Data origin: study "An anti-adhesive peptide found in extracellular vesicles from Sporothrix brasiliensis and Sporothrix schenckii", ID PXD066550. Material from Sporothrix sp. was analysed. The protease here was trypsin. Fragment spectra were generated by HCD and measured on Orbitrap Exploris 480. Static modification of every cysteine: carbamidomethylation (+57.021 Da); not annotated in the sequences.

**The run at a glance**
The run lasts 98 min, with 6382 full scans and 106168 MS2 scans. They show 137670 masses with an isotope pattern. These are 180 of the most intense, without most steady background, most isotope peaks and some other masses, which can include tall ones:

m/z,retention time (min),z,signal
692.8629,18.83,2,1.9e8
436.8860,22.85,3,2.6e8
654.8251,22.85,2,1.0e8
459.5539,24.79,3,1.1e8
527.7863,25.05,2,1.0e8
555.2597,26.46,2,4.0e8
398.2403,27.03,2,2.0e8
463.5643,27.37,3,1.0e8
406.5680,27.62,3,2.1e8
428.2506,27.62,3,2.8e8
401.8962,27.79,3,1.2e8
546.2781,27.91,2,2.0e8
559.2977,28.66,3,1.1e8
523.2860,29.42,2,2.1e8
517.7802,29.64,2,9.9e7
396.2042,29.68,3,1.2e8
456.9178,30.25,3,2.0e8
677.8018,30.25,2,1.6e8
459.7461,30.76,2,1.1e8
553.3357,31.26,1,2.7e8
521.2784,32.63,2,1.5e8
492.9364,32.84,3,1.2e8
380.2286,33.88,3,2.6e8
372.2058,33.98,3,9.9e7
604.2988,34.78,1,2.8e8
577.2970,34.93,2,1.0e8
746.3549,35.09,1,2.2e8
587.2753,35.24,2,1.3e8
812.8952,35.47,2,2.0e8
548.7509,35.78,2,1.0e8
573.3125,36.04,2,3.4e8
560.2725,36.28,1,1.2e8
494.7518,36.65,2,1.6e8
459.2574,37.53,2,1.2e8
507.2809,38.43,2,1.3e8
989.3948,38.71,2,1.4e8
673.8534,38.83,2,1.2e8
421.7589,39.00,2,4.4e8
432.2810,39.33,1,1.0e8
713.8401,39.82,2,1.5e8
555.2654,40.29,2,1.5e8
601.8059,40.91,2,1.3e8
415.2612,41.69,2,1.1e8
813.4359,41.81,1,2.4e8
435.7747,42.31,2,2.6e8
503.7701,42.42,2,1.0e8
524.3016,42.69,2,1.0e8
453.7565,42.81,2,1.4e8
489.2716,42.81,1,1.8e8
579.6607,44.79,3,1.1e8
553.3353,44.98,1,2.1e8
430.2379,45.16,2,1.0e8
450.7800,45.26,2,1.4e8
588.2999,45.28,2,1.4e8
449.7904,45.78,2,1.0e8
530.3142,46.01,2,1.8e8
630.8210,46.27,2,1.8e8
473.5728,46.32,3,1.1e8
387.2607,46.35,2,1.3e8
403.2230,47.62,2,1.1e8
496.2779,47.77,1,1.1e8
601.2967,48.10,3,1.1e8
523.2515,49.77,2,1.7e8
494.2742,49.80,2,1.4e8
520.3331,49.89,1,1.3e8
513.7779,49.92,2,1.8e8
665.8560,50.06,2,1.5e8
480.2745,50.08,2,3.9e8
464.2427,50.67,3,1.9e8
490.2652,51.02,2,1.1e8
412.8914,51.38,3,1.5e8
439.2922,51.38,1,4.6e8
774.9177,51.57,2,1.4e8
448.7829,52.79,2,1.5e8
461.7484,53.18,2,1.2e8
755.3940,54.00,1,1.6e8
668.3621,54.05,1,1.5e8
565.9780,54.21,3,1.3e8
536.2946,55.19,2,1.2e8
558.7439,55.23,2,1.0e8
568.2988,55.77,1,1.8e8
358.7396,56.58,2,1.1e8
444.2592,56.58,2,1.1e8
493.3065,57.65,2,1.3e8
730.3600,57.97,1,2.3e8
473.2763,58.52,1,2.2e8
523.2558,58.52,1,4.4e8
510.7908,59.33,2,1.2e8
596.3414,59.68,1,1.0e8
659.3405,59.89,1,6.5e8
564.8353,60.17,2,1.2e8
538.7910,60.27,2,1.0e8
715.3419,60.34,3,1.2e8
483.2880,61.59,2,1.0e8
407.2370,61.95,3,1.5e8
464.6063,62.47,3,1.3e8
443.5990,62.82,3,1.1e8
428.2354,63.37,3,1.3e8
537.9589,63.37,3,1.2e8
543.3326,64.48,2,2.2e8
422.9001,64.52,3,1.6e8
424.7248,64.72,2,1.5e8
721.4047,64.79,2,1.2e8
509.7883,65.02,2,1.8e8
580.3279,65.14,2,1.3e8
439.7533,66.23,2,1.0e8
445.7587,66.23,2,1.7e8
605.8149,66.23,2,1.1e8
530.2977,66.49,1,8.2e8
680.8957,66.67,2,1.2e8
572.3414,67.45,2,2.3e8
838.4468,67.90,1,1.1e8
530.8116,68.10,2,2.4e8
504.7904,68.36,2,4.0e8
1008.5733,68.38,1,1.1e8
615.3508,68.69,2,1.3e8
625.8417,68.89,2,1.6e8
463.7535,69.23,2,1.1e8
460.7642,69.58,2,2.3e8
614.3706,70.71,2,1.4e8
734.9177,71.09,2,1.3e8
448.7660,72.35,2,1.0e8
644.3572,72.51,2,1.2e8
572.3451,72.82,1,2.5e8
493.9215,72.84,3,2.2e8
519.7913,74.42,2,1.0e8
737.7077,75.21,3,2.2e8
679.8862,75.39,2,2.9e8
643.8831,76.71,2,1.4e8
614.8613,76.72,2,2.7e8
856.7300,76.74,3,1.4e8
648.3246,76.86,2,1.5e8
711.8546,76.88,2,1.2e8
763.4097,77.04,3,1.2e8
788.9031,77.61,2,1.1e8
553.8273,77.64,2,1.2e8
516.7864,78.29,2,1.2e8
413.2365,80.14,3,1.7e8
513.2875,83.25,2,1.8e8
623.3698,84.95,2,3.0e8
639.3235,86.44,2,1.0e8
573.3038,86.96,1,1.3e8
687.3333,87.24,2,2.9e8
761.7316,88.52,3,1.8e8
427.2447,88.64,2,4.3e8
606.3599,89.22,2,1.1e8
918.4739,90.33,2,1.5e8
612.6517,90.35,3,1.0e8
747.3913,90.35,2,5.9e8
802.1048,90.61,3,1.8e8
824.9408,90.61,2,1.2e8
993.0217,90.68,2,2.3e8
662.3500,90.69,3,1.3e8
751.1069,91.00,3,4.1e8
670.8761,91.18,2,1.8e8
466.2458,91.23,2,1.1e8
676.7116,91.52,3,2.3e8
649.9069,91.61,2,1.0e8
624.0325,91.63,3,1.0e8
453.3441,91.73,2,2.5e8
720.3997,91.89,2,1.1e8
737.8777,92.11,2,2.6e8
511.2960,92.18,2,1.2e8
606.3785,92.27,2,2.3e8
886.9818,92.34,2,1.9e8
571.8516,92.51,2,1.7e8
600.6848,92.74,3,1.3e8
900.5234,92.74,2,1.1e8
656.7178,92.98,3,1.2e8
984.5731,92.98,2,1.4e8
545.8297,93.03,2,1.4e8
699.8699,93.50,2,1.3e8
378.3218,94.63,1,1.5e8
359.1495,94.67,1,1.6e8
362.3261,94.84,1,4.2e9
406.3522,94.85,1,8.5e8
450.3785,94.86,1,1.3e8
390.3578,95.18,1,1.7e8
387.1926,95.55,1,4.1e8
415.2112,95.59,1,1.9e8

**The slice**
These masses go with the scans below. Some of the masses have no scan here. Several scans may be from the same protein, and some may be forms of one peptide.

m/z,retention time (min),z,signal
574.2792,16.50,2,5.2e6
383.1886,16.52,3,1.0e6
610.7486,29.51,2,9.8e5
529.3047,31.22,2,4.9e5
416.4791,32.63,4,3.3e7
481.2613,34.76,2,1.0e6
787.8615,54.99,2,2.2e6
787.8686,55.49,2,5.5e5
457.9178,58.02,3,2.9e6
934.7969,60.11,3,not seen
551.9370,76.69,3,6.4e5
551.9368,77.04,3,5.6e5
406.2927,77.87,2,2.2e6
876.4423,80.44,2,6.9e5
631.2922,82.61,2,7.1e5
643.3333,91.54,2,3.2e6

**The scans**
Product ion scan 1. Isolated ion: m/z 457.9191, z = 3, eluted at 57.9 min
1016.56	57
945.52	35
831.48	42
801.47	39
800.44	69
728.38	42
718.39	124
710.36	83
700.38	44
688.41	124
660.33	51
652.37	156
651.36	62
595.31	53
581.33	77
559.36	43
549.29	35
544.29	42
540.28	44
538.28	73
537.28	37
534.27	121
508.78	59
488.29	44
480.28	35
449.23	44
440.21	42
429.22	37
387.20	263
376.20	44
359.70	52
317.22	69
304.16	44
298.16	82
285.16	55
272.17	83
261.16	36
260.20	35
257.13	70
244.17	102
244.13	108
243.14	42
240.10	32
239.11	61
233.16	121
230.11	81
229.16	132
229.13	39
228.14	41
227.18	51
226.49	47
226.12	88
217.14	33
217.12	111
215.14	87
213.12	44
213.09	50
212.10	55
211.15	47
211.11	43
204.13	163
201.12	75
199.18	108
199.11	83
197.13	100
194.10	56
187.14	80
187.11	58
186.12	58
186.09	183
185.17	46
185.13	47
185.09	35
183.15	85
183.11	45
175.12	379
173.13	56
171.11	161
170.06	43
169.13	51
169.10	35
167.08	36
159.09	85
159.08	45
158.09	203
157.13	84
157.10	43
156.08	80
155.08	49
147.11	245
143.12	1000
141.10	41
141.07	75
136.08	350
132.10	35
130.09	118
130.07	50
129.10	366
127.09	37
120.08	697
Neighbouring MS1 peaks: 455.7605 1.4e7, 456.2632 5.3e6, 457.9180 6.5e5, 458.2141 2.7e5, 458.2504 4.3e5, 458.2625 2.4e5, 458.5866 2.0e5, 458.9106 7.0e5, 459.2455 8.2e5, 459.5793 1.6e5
First choice: GLNAANLHSYLAK, probability 0.99
From: Proteasome subunit beta (PRE4, A0ABP0DNV2, Sporothrix epigloea)
Annotation: 129.10 (y1-H2O); 130.09 (y1-NH3); 136.08 (immonium Y); 143.12 (a2); 147.11 (y1); 171.11 (b2); 201.12 (y2-NH3); 257.13 (internal-NAA); 285.16 (b3); 359.70 (y6^2+); 387.20 (b8-H2O^2+); 508.78 (y9^2+); 544.29 (y10^2+); 581.33 (y5); 700.38 (y6-H2O); 718.39 (y6); 831.48 (y7); 945.52 (y8); 1016.56 (y9)

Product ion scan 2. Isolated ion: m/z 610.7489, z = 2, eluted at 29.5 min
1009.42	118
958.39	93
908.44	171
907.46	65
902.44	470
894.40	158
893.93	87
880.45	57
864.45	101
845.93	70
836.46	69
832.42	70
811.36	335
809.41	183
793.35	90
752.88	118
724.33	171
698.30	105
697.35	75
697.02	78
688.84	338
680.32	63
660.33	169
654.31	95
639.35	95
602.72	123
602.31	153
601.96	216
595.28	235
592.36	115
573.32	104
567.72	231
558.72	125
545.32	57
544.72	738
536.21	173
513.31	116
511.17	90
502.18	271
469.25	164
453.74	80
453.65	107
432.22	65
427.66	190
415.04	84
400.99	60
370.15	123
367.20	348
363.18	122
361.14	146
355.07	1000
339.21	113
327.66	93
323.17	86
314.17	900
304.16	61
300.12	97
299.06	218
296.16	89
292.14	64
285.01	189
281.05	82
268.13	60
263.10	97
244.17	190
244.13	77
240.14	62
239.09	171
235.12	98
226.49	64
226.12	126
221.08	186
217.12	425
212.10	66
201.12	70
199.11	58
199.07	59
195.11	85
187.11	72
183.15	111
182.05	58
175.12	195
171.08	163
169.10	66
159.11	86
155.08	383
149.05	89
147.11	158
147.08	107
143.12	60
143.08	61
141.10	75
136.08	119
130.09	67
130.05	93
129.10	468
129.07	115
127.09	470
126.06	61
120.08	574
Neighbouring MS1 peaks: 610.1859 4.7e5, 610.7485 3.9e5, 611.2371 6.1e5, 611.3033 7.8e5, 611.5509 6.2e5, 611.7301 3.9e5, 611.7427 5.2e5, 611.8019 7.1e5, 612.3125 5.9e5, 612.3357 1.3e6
First choice: FDM(+15.99)SEYQER, probability 0.90
From: Heat shock protein hsp98 (HSP98, A0ABP0CFX1, Sporothrix eucalyptigena)
Annotation: 120.08 (immonium F); 136.08 (immonium Y); 175.12 (y1); 263.10 (b2); 304.16 (y2); 432.22 (y3); 595.28 (y4); 724.33 (y5); 793.35 (y6-H2O); 811.36 (y6); 894.40 (y7-CH4SO); 958.39 (y7); 1009.42 (y8-CH4SO)

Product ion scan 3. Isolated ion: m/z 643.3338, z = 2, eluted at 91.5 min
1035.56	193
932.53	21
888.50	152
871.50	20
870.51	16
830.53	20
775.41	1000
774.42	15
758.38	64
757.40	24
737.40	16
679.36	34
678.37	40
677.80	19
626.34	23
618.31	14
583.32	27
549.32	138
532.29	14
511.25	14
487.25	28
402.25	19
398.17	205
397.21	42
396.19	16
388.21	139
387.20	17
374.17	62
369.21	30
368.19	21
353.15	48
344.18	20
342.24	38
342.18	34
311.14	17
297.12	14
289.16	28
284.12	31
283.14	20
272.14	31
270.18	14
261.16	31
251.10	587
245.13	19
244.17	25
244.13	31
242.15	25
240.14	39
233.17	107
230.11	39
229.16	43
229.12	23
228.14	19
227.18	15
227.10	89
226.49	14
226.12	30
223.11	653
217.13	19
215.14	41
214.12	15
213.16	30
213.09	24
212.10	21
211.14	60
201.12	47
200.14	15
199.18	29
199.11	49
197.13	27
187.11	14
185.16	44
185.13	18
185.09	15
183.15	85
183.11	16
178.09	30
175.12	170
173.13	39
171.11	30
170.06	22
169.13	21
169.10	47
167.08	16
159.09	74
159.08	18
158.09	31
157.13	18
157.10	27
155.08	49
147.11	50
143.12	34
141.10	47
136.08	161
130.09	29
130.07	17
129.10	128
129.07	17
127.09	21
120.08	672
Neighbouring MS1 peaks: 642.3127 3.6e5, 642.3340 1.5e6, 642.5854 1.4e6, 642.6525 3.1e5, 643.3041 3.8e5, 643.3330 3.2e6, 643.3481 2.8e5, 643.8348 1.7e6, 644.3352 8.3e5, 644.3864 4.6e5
First choice: SYFLPEFLNR, probability 0.99
From: Heat shock protein hsp98 (HSP98, A0ABP0CFX1, Sporothrix eucalyptigena)
Annotation: 120.08 (immonium F); 136.08 (immonium Y); 158.09 (y1-NH3); 175.12 (y1); 183.15 (internal-LP-CO); 199.11 (internal-PE-CO); 200.14 (internal-LN-CO); 211.14 (internal-LP); 223.11 (a2); 227.10 (internal-PE); 228.14 (internal-LN); 233.17 (internal-FL-CO); 251.10 (b2); 261.16 (internal-FL); 272.14 (y2-NH3); 283.14 (internal-YF-CO); 289.16 (y2); 311.14 (internal-YF); 374.17 (internal-PEF); 388.21 (y6^2+); 398.17 (b3); 402.25 (y3); 487.25 (internal-FLPE); 511.25 (b4); 532.29 (y4-NH3); 549.32 (y4); 757.40 (y6-H2O); 758.38 (y6-NH3); 775.41 (y6); 888.50 (y7); 1035.56 (y8)

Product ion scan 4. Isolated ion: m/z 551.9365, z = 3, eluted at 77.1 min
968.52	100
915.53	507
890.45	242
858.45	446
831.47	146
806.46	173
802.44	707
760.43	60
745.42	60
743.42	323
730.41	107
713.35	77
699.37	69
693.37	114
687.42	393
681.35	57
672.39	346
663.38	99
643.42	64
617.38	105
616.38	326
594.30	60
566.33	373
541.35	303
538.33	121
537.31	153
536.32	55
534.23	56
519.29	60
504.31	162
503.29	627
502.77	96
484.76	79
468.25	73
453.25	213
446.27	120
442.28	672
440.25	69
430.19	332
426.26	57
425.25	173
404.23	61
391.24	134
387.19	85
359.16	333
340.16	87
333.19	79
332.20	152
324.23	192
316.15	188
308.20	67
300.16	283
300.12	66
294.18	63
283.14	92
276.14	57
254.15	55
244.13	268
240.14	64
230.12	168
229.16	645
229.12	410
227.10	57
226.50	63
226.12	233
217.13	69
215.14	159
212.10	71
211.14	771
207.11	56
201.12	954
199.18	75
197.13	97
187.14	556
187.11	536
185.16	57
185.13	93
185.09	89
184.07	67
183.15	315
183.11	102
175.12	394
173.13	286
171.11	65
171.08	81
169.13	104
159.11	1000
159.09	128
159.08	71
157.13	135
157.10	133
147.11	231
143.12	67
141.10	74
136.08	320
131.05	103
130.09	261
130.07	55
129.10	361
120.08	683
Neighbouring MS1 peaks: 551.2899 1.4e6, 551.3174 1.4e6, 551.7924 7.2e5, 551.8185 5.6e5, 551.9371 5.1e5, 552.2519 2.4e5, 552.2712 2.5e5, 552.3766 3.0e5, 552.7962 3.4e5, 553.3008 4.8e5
First choice: DLFYM(+15.99)HTLLEAER, probability 0.90
From: Major facilitator superfamily (MFS) profile domain-containing protein (SEUCBS140593_004426, A0ABP0BMY5, Sporothrix eucalyptigena)
Annotation: 120.08 (immonium F); 136.08 (immonium Y); 175.12 (y1); 201.12 (a2); 229.12 (b2); 300.16 (y5-H2O^2+); 484.76 (y8^2+); 681.35 (y11-CH4SO^2+); 713.35 (y11^2+); 730.41 (y6); 831.47 (y7); 968.52 (y8)

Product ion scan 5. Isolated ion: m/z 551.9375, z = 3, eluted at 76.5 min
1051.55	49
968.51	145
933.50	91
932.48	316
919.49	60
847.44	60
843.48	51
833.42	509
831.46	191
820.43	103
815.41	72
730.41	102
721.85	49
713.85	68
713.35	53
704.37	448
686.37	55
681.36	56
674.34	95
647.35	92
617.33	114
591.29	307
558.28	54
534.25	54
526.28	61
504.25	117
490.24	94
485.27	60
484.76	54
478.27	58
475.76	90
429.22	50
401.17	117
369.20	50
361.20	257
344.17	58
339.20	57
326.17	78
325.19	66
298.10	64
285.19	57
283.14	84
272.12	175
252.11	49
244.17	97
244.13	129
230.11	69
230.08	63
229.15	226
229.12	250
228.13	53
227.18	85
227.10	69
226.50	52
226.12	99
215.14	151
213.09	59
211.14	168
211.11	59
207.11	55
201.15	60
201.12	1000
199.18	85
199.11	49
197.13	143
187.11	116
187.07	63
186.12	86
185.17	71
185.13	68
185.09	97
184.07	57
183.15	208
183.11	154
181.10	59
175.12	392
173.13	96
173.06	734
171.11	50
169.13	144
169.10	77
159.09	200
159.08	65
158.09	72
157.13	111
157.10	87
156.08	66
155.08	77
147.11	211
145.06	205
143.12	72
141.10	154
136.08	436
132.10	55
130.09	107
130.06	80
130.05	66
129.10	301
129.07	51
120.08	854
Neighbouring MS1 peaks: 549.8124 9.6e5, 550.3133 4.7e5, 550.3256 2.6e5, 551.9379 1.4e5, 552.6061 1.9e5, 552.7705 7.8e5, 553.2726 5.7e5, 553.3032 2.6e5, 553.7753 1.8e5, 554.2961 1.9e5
The same precursor as scan 4. The peaks in common include that scan's b2, y1, y6, y7, y8, y8^2+ and y11^2+.
First choice: DLFYM(+15.99)HTLLEAER, probability 0.99
From: Major facilitator superfamily (MFS) profile domain-containing protein (SEUCBS140593_004426, A0ABP0BMY5, Sporothrix eucalyptigena)
Annotation: 120.08 (immonium F); 136.08 (immonium Y); 158.09 (y1-NH3); 175.12 (y1); 201.12 (a2); 211.11 (b2-H2O); 229.12 (b2); 475.76 (y8-H2O^2+); 484.76 (y8^2+); 485.27 (y8^2+ isotope); 504.25 (y4); 526.28 (y9-CH4SO^2+); 558.28 (y9^2+); 617.33 (y5); 713.35 (y11^2+); 730.41 (y6); 831.46 (y7); 968.51 (y8); 1051.55 (y9-CH4SO)

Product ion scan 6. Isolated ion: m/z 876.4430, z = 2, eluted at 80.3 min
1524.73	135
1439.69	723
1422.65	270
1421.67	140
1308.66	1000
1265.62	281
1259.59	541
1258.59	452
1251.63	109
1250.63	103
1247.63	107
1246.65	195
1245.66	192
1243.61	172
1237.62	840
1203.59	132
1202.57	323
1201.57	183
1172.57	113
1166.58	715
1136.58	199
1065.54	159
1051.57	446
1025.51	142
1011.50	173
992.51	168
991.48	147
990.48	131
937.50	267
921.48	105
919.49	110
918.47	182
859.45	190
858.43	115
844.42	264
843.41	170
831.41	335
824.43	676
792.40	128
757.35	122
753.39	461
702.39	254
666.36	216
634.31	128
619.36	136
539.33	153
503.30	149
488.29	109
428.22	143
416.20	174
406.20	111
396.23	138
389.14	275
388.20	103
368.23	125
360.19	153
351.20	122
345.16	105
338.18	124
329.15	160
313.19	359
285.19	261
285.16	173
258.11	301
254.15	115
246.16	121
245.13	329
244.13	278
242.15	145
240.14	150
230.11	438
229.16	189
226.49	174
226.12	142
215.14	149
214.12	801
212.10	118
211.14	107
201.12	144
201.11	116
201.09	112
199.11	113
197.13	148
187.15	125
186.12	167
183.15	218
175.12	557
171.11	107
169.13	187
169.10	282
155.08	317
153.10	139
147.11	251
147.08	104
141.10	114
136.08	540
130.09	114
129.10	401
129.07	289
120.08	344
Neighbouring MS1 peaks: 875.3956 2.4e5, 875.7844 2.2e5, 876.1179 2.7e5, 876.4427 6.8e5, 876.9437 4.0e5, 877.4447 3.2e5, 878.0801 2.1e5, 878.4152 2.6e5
First choice: GGVVMAADNLASYGSLAR, probability 0.99
From: Proteasome subunit beta (PRE4, A0ABP0DNV2, Sporothrix epigloea)
Annotation: 136.08 (immonium Y); 175.12 (y1); 186.12 (a3); 214.12 (b3); 246.16 (y2); 258.11 (internal-AAD); 285.19 (a4); 313.19 (b4); 503.30 (y5); 666.36 (y6); 753.39 (y7); 824.43 (y8); 1051.57 (y10); 1166.58 (y11); 1237.62 (y12); 1308.66 (y13); 1421.67 (y14-H2O); 1439.69 (y14)

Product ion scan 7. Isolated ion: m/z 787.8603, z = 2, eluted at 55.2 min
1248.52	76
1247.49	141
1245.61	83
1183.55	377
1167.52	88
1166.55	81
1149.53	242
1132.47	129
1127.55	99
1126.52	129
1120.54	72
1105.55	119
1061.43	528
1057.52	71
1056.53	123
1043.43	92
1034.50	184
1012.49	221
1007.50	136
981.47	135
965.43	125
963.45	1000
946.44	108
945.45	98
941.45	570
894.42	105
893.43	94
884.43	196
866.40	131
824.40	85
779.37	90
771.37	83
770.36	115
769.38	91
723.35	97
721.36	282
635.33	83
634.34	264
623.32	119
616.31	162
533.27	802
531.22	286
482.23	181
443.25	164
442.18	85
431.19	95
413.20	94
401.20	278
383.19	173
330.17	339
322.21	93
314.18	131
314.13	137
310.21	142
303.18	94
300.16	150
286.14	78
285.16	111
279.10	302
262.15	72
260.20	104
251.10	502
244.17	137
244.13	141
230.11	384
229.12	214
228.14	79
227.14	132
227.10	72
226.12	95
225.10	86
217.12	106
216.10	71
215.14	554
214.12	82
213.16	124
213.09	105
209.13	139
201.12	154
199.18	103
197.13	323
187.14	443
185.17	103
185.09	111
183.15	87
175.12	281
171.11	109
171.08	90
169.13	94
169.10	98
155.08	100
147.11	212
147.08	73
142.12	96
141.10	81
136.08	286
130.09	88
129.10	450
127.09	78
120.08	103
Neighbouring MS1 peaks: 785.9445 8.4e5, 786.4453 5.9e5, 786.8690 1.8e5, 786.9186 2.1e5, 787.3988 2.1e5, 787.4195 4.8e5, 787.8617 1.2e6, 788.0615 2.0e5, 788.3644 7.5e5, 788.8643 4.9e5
First choice: DYLGNAGYSPAYGAR, probability 0.90
From: Heat shock protein hsp98 (HSP98, A0ABP0CFX1, Sporothrix eucalyptigena)
Annotation: 136.08 (immonium Y); 175.12 (y1); 251.10 (a2); 279.10 (b2); 285.16 (internal-LGN); 303.18 (y3); 431.19 (b4-H2O); 634.34 (y6); 721.36 (y7); 884.43 (y8); 941.45 (y9); 1012.49 (y10); 1126.52 (y11); 1183.55 (y12)

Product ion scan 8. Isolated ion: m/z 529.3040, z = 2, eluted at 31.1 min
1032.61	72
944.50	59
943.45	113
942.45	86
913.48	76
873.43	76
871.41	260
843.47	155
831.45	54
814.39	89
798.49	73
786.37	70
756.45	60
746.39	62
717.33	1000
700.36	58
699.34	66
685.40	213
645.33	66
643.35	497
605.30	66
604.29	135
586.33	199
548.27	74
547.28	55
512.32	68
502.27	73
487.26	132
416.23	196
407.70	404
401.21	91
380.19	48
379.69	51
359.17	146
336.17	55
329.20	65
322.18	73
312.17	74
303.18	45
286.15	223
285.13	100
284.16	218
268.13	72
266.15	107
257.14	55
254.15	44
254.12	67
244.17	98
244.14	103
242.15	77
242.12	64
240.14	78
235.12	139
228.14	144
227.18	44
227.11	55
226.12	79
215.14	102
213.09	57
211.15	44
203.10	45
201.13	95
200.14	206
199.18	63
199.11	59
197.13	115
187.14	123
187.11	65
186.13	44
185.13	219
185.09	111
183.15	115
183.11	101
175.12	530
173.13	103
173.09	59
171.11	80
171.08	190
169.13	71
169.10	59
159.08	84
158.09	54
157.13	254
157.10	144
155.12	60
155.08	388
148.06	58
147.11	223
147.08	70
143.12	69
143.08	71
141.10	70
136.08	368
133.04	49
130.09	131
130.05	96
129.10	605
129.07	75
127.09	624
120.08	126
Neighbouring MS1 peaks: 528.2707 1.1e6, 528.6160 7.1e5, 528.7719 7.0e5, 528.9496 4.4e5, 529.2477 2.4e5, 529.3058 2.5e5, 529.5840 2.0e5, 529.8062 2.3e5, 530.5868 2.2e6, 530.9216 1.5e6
First choice: LTSLPATAQR, probability 0.99
From: EF-hand domain-containing protein (SEUCBS140593_001100, A0ABP0AVB8, Sporothrix eucalyptigena)
Annotation: 158.09 (y1-NH3); 175.12 (y1); 187.14 (a2); 197.13 (b2-H2O); 215.14 (b2); 284.16 (b3-H2O); 286.15 (y2-NH3); 303.18 (y2); 322.18 (y6^2+); 643.35 (y6); 756.45 (y7); 843.47 (y8)

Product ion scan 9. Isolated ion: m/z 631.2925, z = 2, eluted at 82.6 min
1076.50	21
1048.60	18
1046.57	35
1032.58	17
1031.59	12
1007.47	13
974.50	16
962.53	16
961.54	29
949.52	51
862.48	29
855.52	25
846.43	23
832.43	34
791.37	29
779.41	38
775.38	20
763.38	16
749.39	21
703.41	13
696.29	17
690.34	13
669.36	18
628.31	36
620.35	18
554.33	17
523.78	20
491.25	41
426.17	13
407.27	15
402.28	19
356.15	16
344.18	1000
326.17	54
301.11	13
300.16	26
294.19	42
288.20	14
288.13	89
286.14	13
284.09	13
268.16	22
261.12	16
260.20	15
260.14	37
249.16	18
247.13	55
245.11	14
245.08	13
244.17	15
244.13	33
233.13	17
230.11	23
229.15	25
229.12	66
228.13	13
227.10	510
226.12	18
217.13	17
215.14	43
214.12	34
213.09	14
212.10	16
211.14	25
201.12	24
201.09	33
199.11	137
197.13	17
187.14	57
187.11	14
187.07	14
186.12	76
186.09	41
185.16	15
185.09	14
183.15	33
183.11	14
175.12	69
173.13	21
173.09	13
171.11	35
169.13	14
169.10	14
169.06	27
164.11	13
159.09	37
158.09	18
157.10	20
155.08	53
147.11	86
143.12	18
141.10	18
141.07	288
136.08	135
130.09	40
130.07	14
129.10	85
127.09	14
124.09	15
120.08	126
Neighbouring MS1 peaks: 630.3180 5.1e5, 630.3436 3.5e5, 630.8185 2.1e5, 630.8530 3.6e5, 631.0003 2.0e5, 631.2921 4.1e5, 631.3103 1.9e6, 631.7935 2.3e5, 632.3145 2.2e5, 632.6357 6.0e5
First choice: ANDEYDFLFK, probability 0.90
From: Rab GTPase ypt31 (YPT31, A0ABP0DV61, Sporothrix epigloea)
Annotation: 120.08 (immonium F); 129.10 (y1-H2O); 130.09 (y1-NH3); 136.08 (immonium Y); 147.11 (y1); 158.09 (a2); 169.06 (b2-NH3); 186.09 (b2); 284.09 (b3-NH3); 294.19 (y2); 301.11 (b3); 407.27 (y3); 554.33 (y4); 669.36 (y5); 832.43 (y6); 1076.50 (y8)

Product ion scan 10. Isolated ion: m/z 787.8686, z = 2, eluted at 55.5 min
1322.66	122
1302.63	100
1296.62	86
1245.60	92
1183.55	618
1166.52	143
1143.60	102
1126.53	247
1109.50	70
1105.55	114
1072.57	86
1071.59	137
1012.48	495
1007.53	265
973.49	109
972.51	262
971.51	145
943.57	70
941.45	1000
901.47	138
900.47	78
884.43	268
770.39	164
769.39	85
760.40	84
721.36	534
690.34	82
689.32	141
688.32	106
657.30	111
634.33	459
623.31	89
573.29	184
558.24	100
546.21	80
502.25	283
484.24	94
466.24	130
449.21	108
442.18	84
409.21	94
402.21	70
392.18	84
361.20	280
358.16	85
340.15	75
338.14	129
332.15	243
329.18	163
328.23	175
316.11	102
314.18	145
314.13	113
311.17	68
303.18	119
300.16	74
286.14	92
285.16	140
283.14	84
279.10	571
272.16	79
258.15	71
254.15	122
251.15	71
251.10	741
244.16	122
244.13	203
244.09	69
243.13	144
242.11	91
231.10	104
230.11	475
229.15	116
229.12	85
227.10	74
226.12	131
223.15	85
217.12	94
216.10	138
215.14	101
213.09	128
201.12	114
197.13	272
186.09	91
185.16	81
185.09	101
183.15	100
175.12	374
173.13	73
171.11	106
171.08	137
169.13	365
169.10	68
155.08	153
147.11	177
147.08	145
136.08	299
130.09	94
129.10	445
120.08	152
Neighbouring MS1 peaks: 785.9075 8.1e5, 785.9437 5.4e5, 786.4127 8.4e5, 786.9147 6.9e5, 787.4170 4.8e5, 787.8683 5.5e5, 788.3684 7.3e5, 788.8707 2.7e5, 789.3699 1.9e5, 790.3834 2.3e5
The same precursor as scan 7 and at about the same time. The peaks in common include that scan's y3, y6, y7, y8, y9, y10, y11 and y12.
First choice: DYLGNAGYSPAYGAR, probability 0.99
From: Heat shock protein hsp98 (HSP98, A0ABP0CFX1, Sporothrix eucalyptigena)
Annotation: 136.08 (immonium Y); 175.12 (y1); 251.10 (a2); 279.10 (b2); 285.16 (internal-LGN); 303.18 (y3); 392.18 (b3); 449.21 (b4); 466.24 (y4); 546.21 (b5-NH3); 634.33 (y6); 721.36 (y7); 884.43 (y8); 941.45 (y9); 1012.48 (y10); 1109.50 (b11); 1126.53 (y11); 1166.52 (y12-NH3); 1183.55 (y12); 1296.62 (y13)

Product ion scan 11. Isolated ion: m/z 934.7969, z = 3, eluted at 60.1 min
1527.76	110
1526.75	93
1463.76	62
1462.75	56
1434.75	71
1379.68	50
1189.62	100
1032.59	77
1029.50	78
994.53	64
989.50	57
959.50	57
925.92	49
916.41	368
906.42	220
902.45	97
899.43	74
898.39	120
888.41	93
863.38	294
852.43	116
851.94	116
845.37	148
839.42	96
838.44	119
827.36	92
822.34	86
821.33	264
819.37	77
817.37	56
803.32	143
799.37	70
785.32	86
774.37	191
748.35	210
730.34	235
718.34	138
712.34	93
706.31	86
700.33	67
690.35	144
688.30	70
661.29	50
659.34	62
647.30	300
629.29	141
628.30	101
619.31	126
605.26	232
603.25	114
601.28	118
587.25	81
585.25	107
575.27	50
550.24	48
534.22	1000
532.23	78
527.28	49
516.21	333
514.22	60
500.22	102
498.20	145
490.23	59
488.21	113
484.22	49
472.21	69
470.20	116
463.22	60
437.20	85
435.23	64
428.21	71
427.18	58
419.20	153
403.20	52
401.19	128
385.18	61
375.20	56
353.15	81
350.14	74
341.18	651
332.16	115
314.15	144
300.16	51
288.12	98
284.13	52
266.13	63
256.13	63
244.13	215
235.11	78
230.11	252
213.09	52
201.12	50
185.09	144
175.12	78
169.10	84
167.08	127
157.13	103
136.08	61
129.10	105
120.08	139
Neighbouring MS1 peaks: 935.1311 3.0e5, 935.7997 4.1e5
First choice: ALDSGDGAQATIGAGTNISLSKPAEDASGK, probability 0.60
From: Rab GTPase ypt31 (YPT31, A0ABP0DV61, Sporothrix epigloea), if the peptide is right
Annotation: 129.10 (y1-H2O); 157.13 (a2); 230.11 (y5-H2O^2+); 300.16 (b3); 774.37 (y8); 851.94 (y18^2+); 902.45 (y9); 989.50 (y10); 994.53 (y21^2+); 1189.62 (y12)

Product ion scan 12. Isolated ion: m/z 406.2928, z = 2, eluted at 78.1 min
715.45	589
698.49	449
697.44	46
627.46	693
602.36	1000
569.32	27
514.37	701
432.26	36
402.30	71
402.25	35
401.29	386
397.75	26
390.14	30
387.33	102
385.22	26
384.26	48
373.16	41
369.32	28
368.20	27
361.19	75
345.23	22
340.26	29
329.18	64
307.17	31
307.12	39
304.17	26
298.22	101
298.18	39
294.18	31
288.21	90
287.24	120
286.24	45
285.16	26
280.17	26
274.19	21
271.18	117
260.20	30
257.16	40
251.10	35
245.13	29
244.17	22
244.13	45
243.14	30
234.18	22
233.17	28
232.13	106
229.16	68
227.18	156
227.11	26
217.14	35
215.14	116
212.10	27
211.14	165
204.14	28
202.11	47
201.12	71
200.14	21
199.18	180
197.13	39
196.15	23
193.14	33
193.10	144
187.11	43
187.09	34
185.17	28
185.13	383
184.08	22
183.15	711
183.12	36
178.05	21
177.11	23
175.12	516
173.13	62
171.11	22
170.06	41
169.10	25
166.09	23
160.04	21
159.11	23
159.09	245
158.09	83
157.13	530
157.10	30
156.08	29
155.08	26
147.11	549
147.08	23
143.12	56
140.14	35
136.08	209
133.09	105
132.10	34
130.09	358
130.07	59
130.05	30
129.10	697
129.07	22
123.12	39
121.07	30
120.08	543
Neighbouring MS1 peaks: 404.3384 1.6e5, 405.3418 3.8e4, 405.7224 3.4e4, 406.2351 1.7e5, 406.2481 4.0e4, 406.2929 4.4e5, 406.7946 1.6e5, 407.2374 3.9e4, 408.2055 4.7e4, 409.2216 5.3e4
First choice: LAILILR, probability 0.95
From: Heat shock protein hsp98 (HSP98, A0ABP0CFX1, Sporothrix eucalyptigena)
Annotation: 157.13 (a2); 158.09 (y1-NH3); 175.12 (y1); 185.13 (b2); 271.18 (y2-NH3); 288.21 (y2); 298.22 (b3); 340.26 (internal-ILI); 384.26 (y3-NH3); 401.29 (y3); 514.37 (y4); 627.46 (y5); 698.49 (y6)

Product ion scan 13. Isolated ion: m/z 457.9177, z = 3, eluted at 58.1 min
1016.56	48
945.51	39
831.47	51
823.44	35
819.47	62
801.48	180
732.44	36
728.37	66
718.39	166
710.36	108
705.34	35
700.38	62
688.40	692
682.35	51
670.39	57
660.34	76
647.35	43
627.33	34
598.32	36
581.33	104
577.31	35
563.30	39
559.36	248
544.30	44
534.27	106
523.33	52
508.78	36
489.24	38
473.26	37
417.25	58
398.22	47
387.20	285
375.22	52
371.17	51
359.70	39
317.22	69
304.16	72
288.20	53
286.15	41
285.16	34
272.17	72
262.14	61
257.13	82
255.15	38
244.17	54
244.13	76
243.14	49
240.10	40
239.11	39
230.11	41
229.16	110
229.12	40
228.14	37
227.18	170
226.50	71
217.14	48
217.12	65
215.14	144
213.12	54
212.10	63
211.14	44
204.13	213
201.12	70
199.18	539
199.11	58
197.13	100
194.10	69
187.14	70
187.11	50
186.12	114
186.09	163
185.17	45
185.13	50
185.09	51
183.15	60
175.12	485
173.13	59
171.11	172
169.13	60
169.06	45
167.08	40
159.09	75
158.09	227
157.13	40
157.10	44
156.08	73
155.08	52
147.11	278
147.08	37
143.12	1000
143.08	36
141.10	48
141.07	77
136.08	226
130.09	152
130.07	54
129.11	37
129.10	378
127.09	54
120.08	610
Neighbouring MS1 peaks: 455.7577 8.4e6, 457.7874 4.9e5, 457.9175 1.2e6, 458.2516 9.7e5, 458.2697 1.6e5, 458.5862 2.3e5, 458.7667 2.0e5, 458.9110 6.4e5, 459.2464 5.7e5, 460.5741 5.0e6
Same precursor as scan 1 and at about the same time. Shared peaks include that scan's y5, y6, y6^2+, y7, y8, y9, y9^2+ and y10^2+.
First choice: GLNAANLHSYLAK, probability 0.99
From: Proteasome subunit beta (PRE4, A0ABP0DNV2, Sporothrix epigloea)
Annotation: 129.10 (y1-H2O); 130.09 (y1-NH3); 136.08 (immonium Y); 143.12 (a2); 147.11 (y1); 171.11 (b2); 201.12 (y2-NH3); 257.13 (internal-NAA); 285.16 (b3); 359.70 (y6^2+); 371.17 (internal-NAAN); 473.26 (y8^2+); 508.78 (y9^2+); 544.30 (y10^2+); 581.33 (y5); 700.38 (y6-H2O); 718.39 (y6); 831.47 (y7); 945.51 (y8); 1016.56 (y9)

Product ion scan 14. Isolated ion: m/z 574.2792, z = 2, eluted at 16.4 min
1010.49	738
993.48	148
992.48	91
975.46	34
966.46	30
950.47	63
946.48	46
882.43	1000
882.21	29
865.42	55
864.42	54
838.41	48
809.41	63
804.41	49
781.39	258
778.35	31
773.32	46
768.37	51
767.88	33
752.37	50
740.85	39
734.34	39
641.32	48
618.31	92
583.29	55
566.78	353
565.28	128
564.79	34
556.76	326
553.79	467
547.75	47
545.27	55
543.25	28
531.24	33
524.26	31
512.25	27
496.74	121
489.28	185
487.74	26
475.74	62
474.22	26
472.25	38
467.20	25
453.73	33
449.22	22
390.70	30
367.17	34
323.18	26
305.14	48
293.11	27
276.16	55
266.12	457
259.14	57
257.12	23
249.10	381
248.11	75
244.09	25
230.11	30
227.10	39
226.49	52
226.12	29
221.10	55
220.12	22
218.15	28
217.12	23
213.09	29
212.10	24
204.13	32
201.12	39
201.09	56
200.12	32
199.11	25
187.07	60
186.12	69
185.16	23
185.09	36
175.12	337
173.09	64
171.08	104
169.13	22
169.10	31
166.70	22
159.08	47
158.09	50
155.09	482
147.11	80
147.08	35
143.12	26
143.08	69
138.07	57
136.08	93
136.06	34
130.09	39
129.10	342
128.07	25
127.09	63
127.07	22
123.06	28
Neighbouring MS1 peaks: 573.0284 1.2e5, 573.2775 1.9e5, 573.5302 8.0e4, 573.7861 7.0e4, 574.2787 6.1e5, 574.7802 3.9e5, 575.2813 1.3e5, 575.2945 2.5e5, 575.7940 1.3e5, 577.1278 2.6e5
First choice: HQTYENVTR, probability 0.99
From: Rab GTPase ypt31 (YPT31, A0ABP0DV61, Sporothrix epigloea)
Annotation: 136.08 (immonium Y); 158.09 (y1-NH3); 175.12 (y1); 201.12 (internal-VT); 212.10 (internal-QT-H2O); 230.11 (internal-QT); 244.09 (internal-EN); 248.11 (b2-H2O); 249.10 (b2-NH3); 259.14 (y2-NH3); 266.12 (b2); 276.16 (y2); 293.11 (internal-YE); 367.17 (b3); 472.25 (y4-NH3); 489.28 (y4); 496.74 (y8-H2O^2+); 565.28 (prec-H2O^2+); 618.31 (y5); 773.32 (b6); 781.39 (y6); 864.42 (y7-H2O); 865.42 (y7-NH3); 882.43 (y7); 992.48 (y8-H2O); 1010.49 (y8)

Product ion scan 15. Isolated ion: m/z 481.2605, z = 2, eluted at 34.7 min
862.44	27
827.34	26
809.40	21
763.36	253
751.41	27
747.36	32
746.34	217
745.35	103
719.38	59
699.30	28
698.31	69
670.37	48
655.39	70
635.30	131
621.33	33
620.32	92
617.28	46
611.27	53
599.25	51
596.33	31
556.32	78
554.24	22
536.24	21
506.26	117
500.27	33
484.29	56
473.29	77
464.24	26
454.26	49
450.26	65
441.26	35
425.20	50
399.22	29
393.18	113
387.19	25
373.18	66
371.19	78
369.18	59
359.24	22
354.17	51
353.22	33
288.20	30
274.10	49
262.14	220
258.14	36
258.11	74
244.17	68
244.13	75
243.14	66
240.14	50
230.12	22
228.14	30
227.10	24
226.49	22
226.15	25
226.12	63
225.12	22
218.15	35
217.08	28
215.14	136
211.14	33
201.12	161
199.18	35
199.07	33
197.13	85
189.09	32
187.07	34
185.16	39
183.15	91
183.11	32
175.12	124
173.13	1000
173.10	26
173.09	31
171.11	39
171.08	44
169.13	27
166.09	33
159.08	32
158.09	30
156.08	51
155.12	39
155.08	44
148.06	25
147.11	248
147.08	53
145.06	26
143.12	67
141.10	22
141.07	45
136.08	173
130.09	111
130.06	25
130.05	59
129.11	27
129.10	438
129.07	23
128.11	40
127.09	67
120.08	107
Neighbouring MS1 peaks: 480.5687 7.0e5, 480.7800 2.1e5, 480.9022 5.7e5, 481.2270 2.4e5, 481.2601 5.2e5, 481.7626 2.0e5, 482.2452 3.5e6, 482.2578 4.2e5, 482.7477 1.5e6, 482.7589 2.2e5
First choice: ELVM(+15.99)NALR, probability 0.90
From: Heat shock protein hsp98 (HSP98, A0ABP0CFX1, Sporothrix eucalyptigena)
Annotation: 129.11 (immonium R); 158.09 (y1-NH3); 175.12 (y1); 215.14 (a2); 225.12 (b2-H2O); 243.14 (b2); 288.20 (y2); 359.24 (y3); 473.29 (y4); 556.32 (y5-CH4SO); 620.32 (y5); 655.39 (y6-CH4SO); 719.38 (y6)

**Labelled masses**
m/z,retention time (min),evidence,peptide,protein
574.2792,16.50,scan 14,HQTYENVTR,YPT31
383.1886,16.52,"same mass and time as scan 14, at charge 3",HQTYENVTR,YPT31
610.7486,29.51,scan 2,FDM(+15.99)SEYQER,HSP98
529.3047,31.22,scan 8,LTSLPATAQR,EF-hand domain-containing protein (A0ABP0AVB8)
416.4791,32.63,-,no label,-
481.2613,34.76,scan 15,ELVM(+15.99)NALR,HSP98
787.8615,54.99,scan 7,DYLGNAGYSPAYGAR,HSP98
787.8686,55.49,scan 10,DYLGNAGYSPAYGAR,HSP98
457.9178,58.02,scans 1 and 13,GLNAANLHSYLAK,PRE4
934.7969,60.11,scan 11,ALDSGDGAQATIGAGTNISLSKPAEDASGK (uncertain),"YPT31, if the peptide is right"
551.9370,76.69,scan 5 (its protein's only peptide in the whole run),DLFYM(+15.99)HTLLEAER,Major facilitator superfamily (MFS) profile domain-containing protein (A0ABP0BMY5) (rests on one peptide)
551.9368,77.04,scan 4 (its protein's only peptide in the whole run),DLFYM(+15.99)HTLLEAER,Major facilitator superfamily (MFS) profile domain-containing protein (A0ABP0BMY5) (rests on one peptide)
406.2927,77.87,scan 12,LAILILR,HSP98
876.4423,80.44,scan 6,GGVVMAADNLASYGSLAR,PRE4
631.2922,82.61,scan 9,ANDEYDFLFK,YPT31
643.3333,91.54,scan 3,SYFLPEFLNR,HSP98

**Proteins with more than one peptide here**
- Scans 1, 6 and 13: 2 peptides of Proteasome subunit beta (PRE4, A0ABP0DNV2, Sporothrix epigloea). These scans cover residues 50-67 and 123-135 of its 269 residues.
- Scans 2, 3, 7, 10, 12 and 15: 5 peptides of Heat shock protein hsp98 (HSP98, A0ABP0CFX1, Sporothrix eucalyptigena). These scans cover residues 664-672, 773-790, 837-851 and 865-871 of its 932 residues.
- Scans 9 and 14: 2 peptides of Rab GTPase ypt31 (YPT31, A0ABP0DV61, Sporothrix epigloea). These scans cover residues 2-11 and 94-102 of its 212 residues. Scan 11 may belong here too.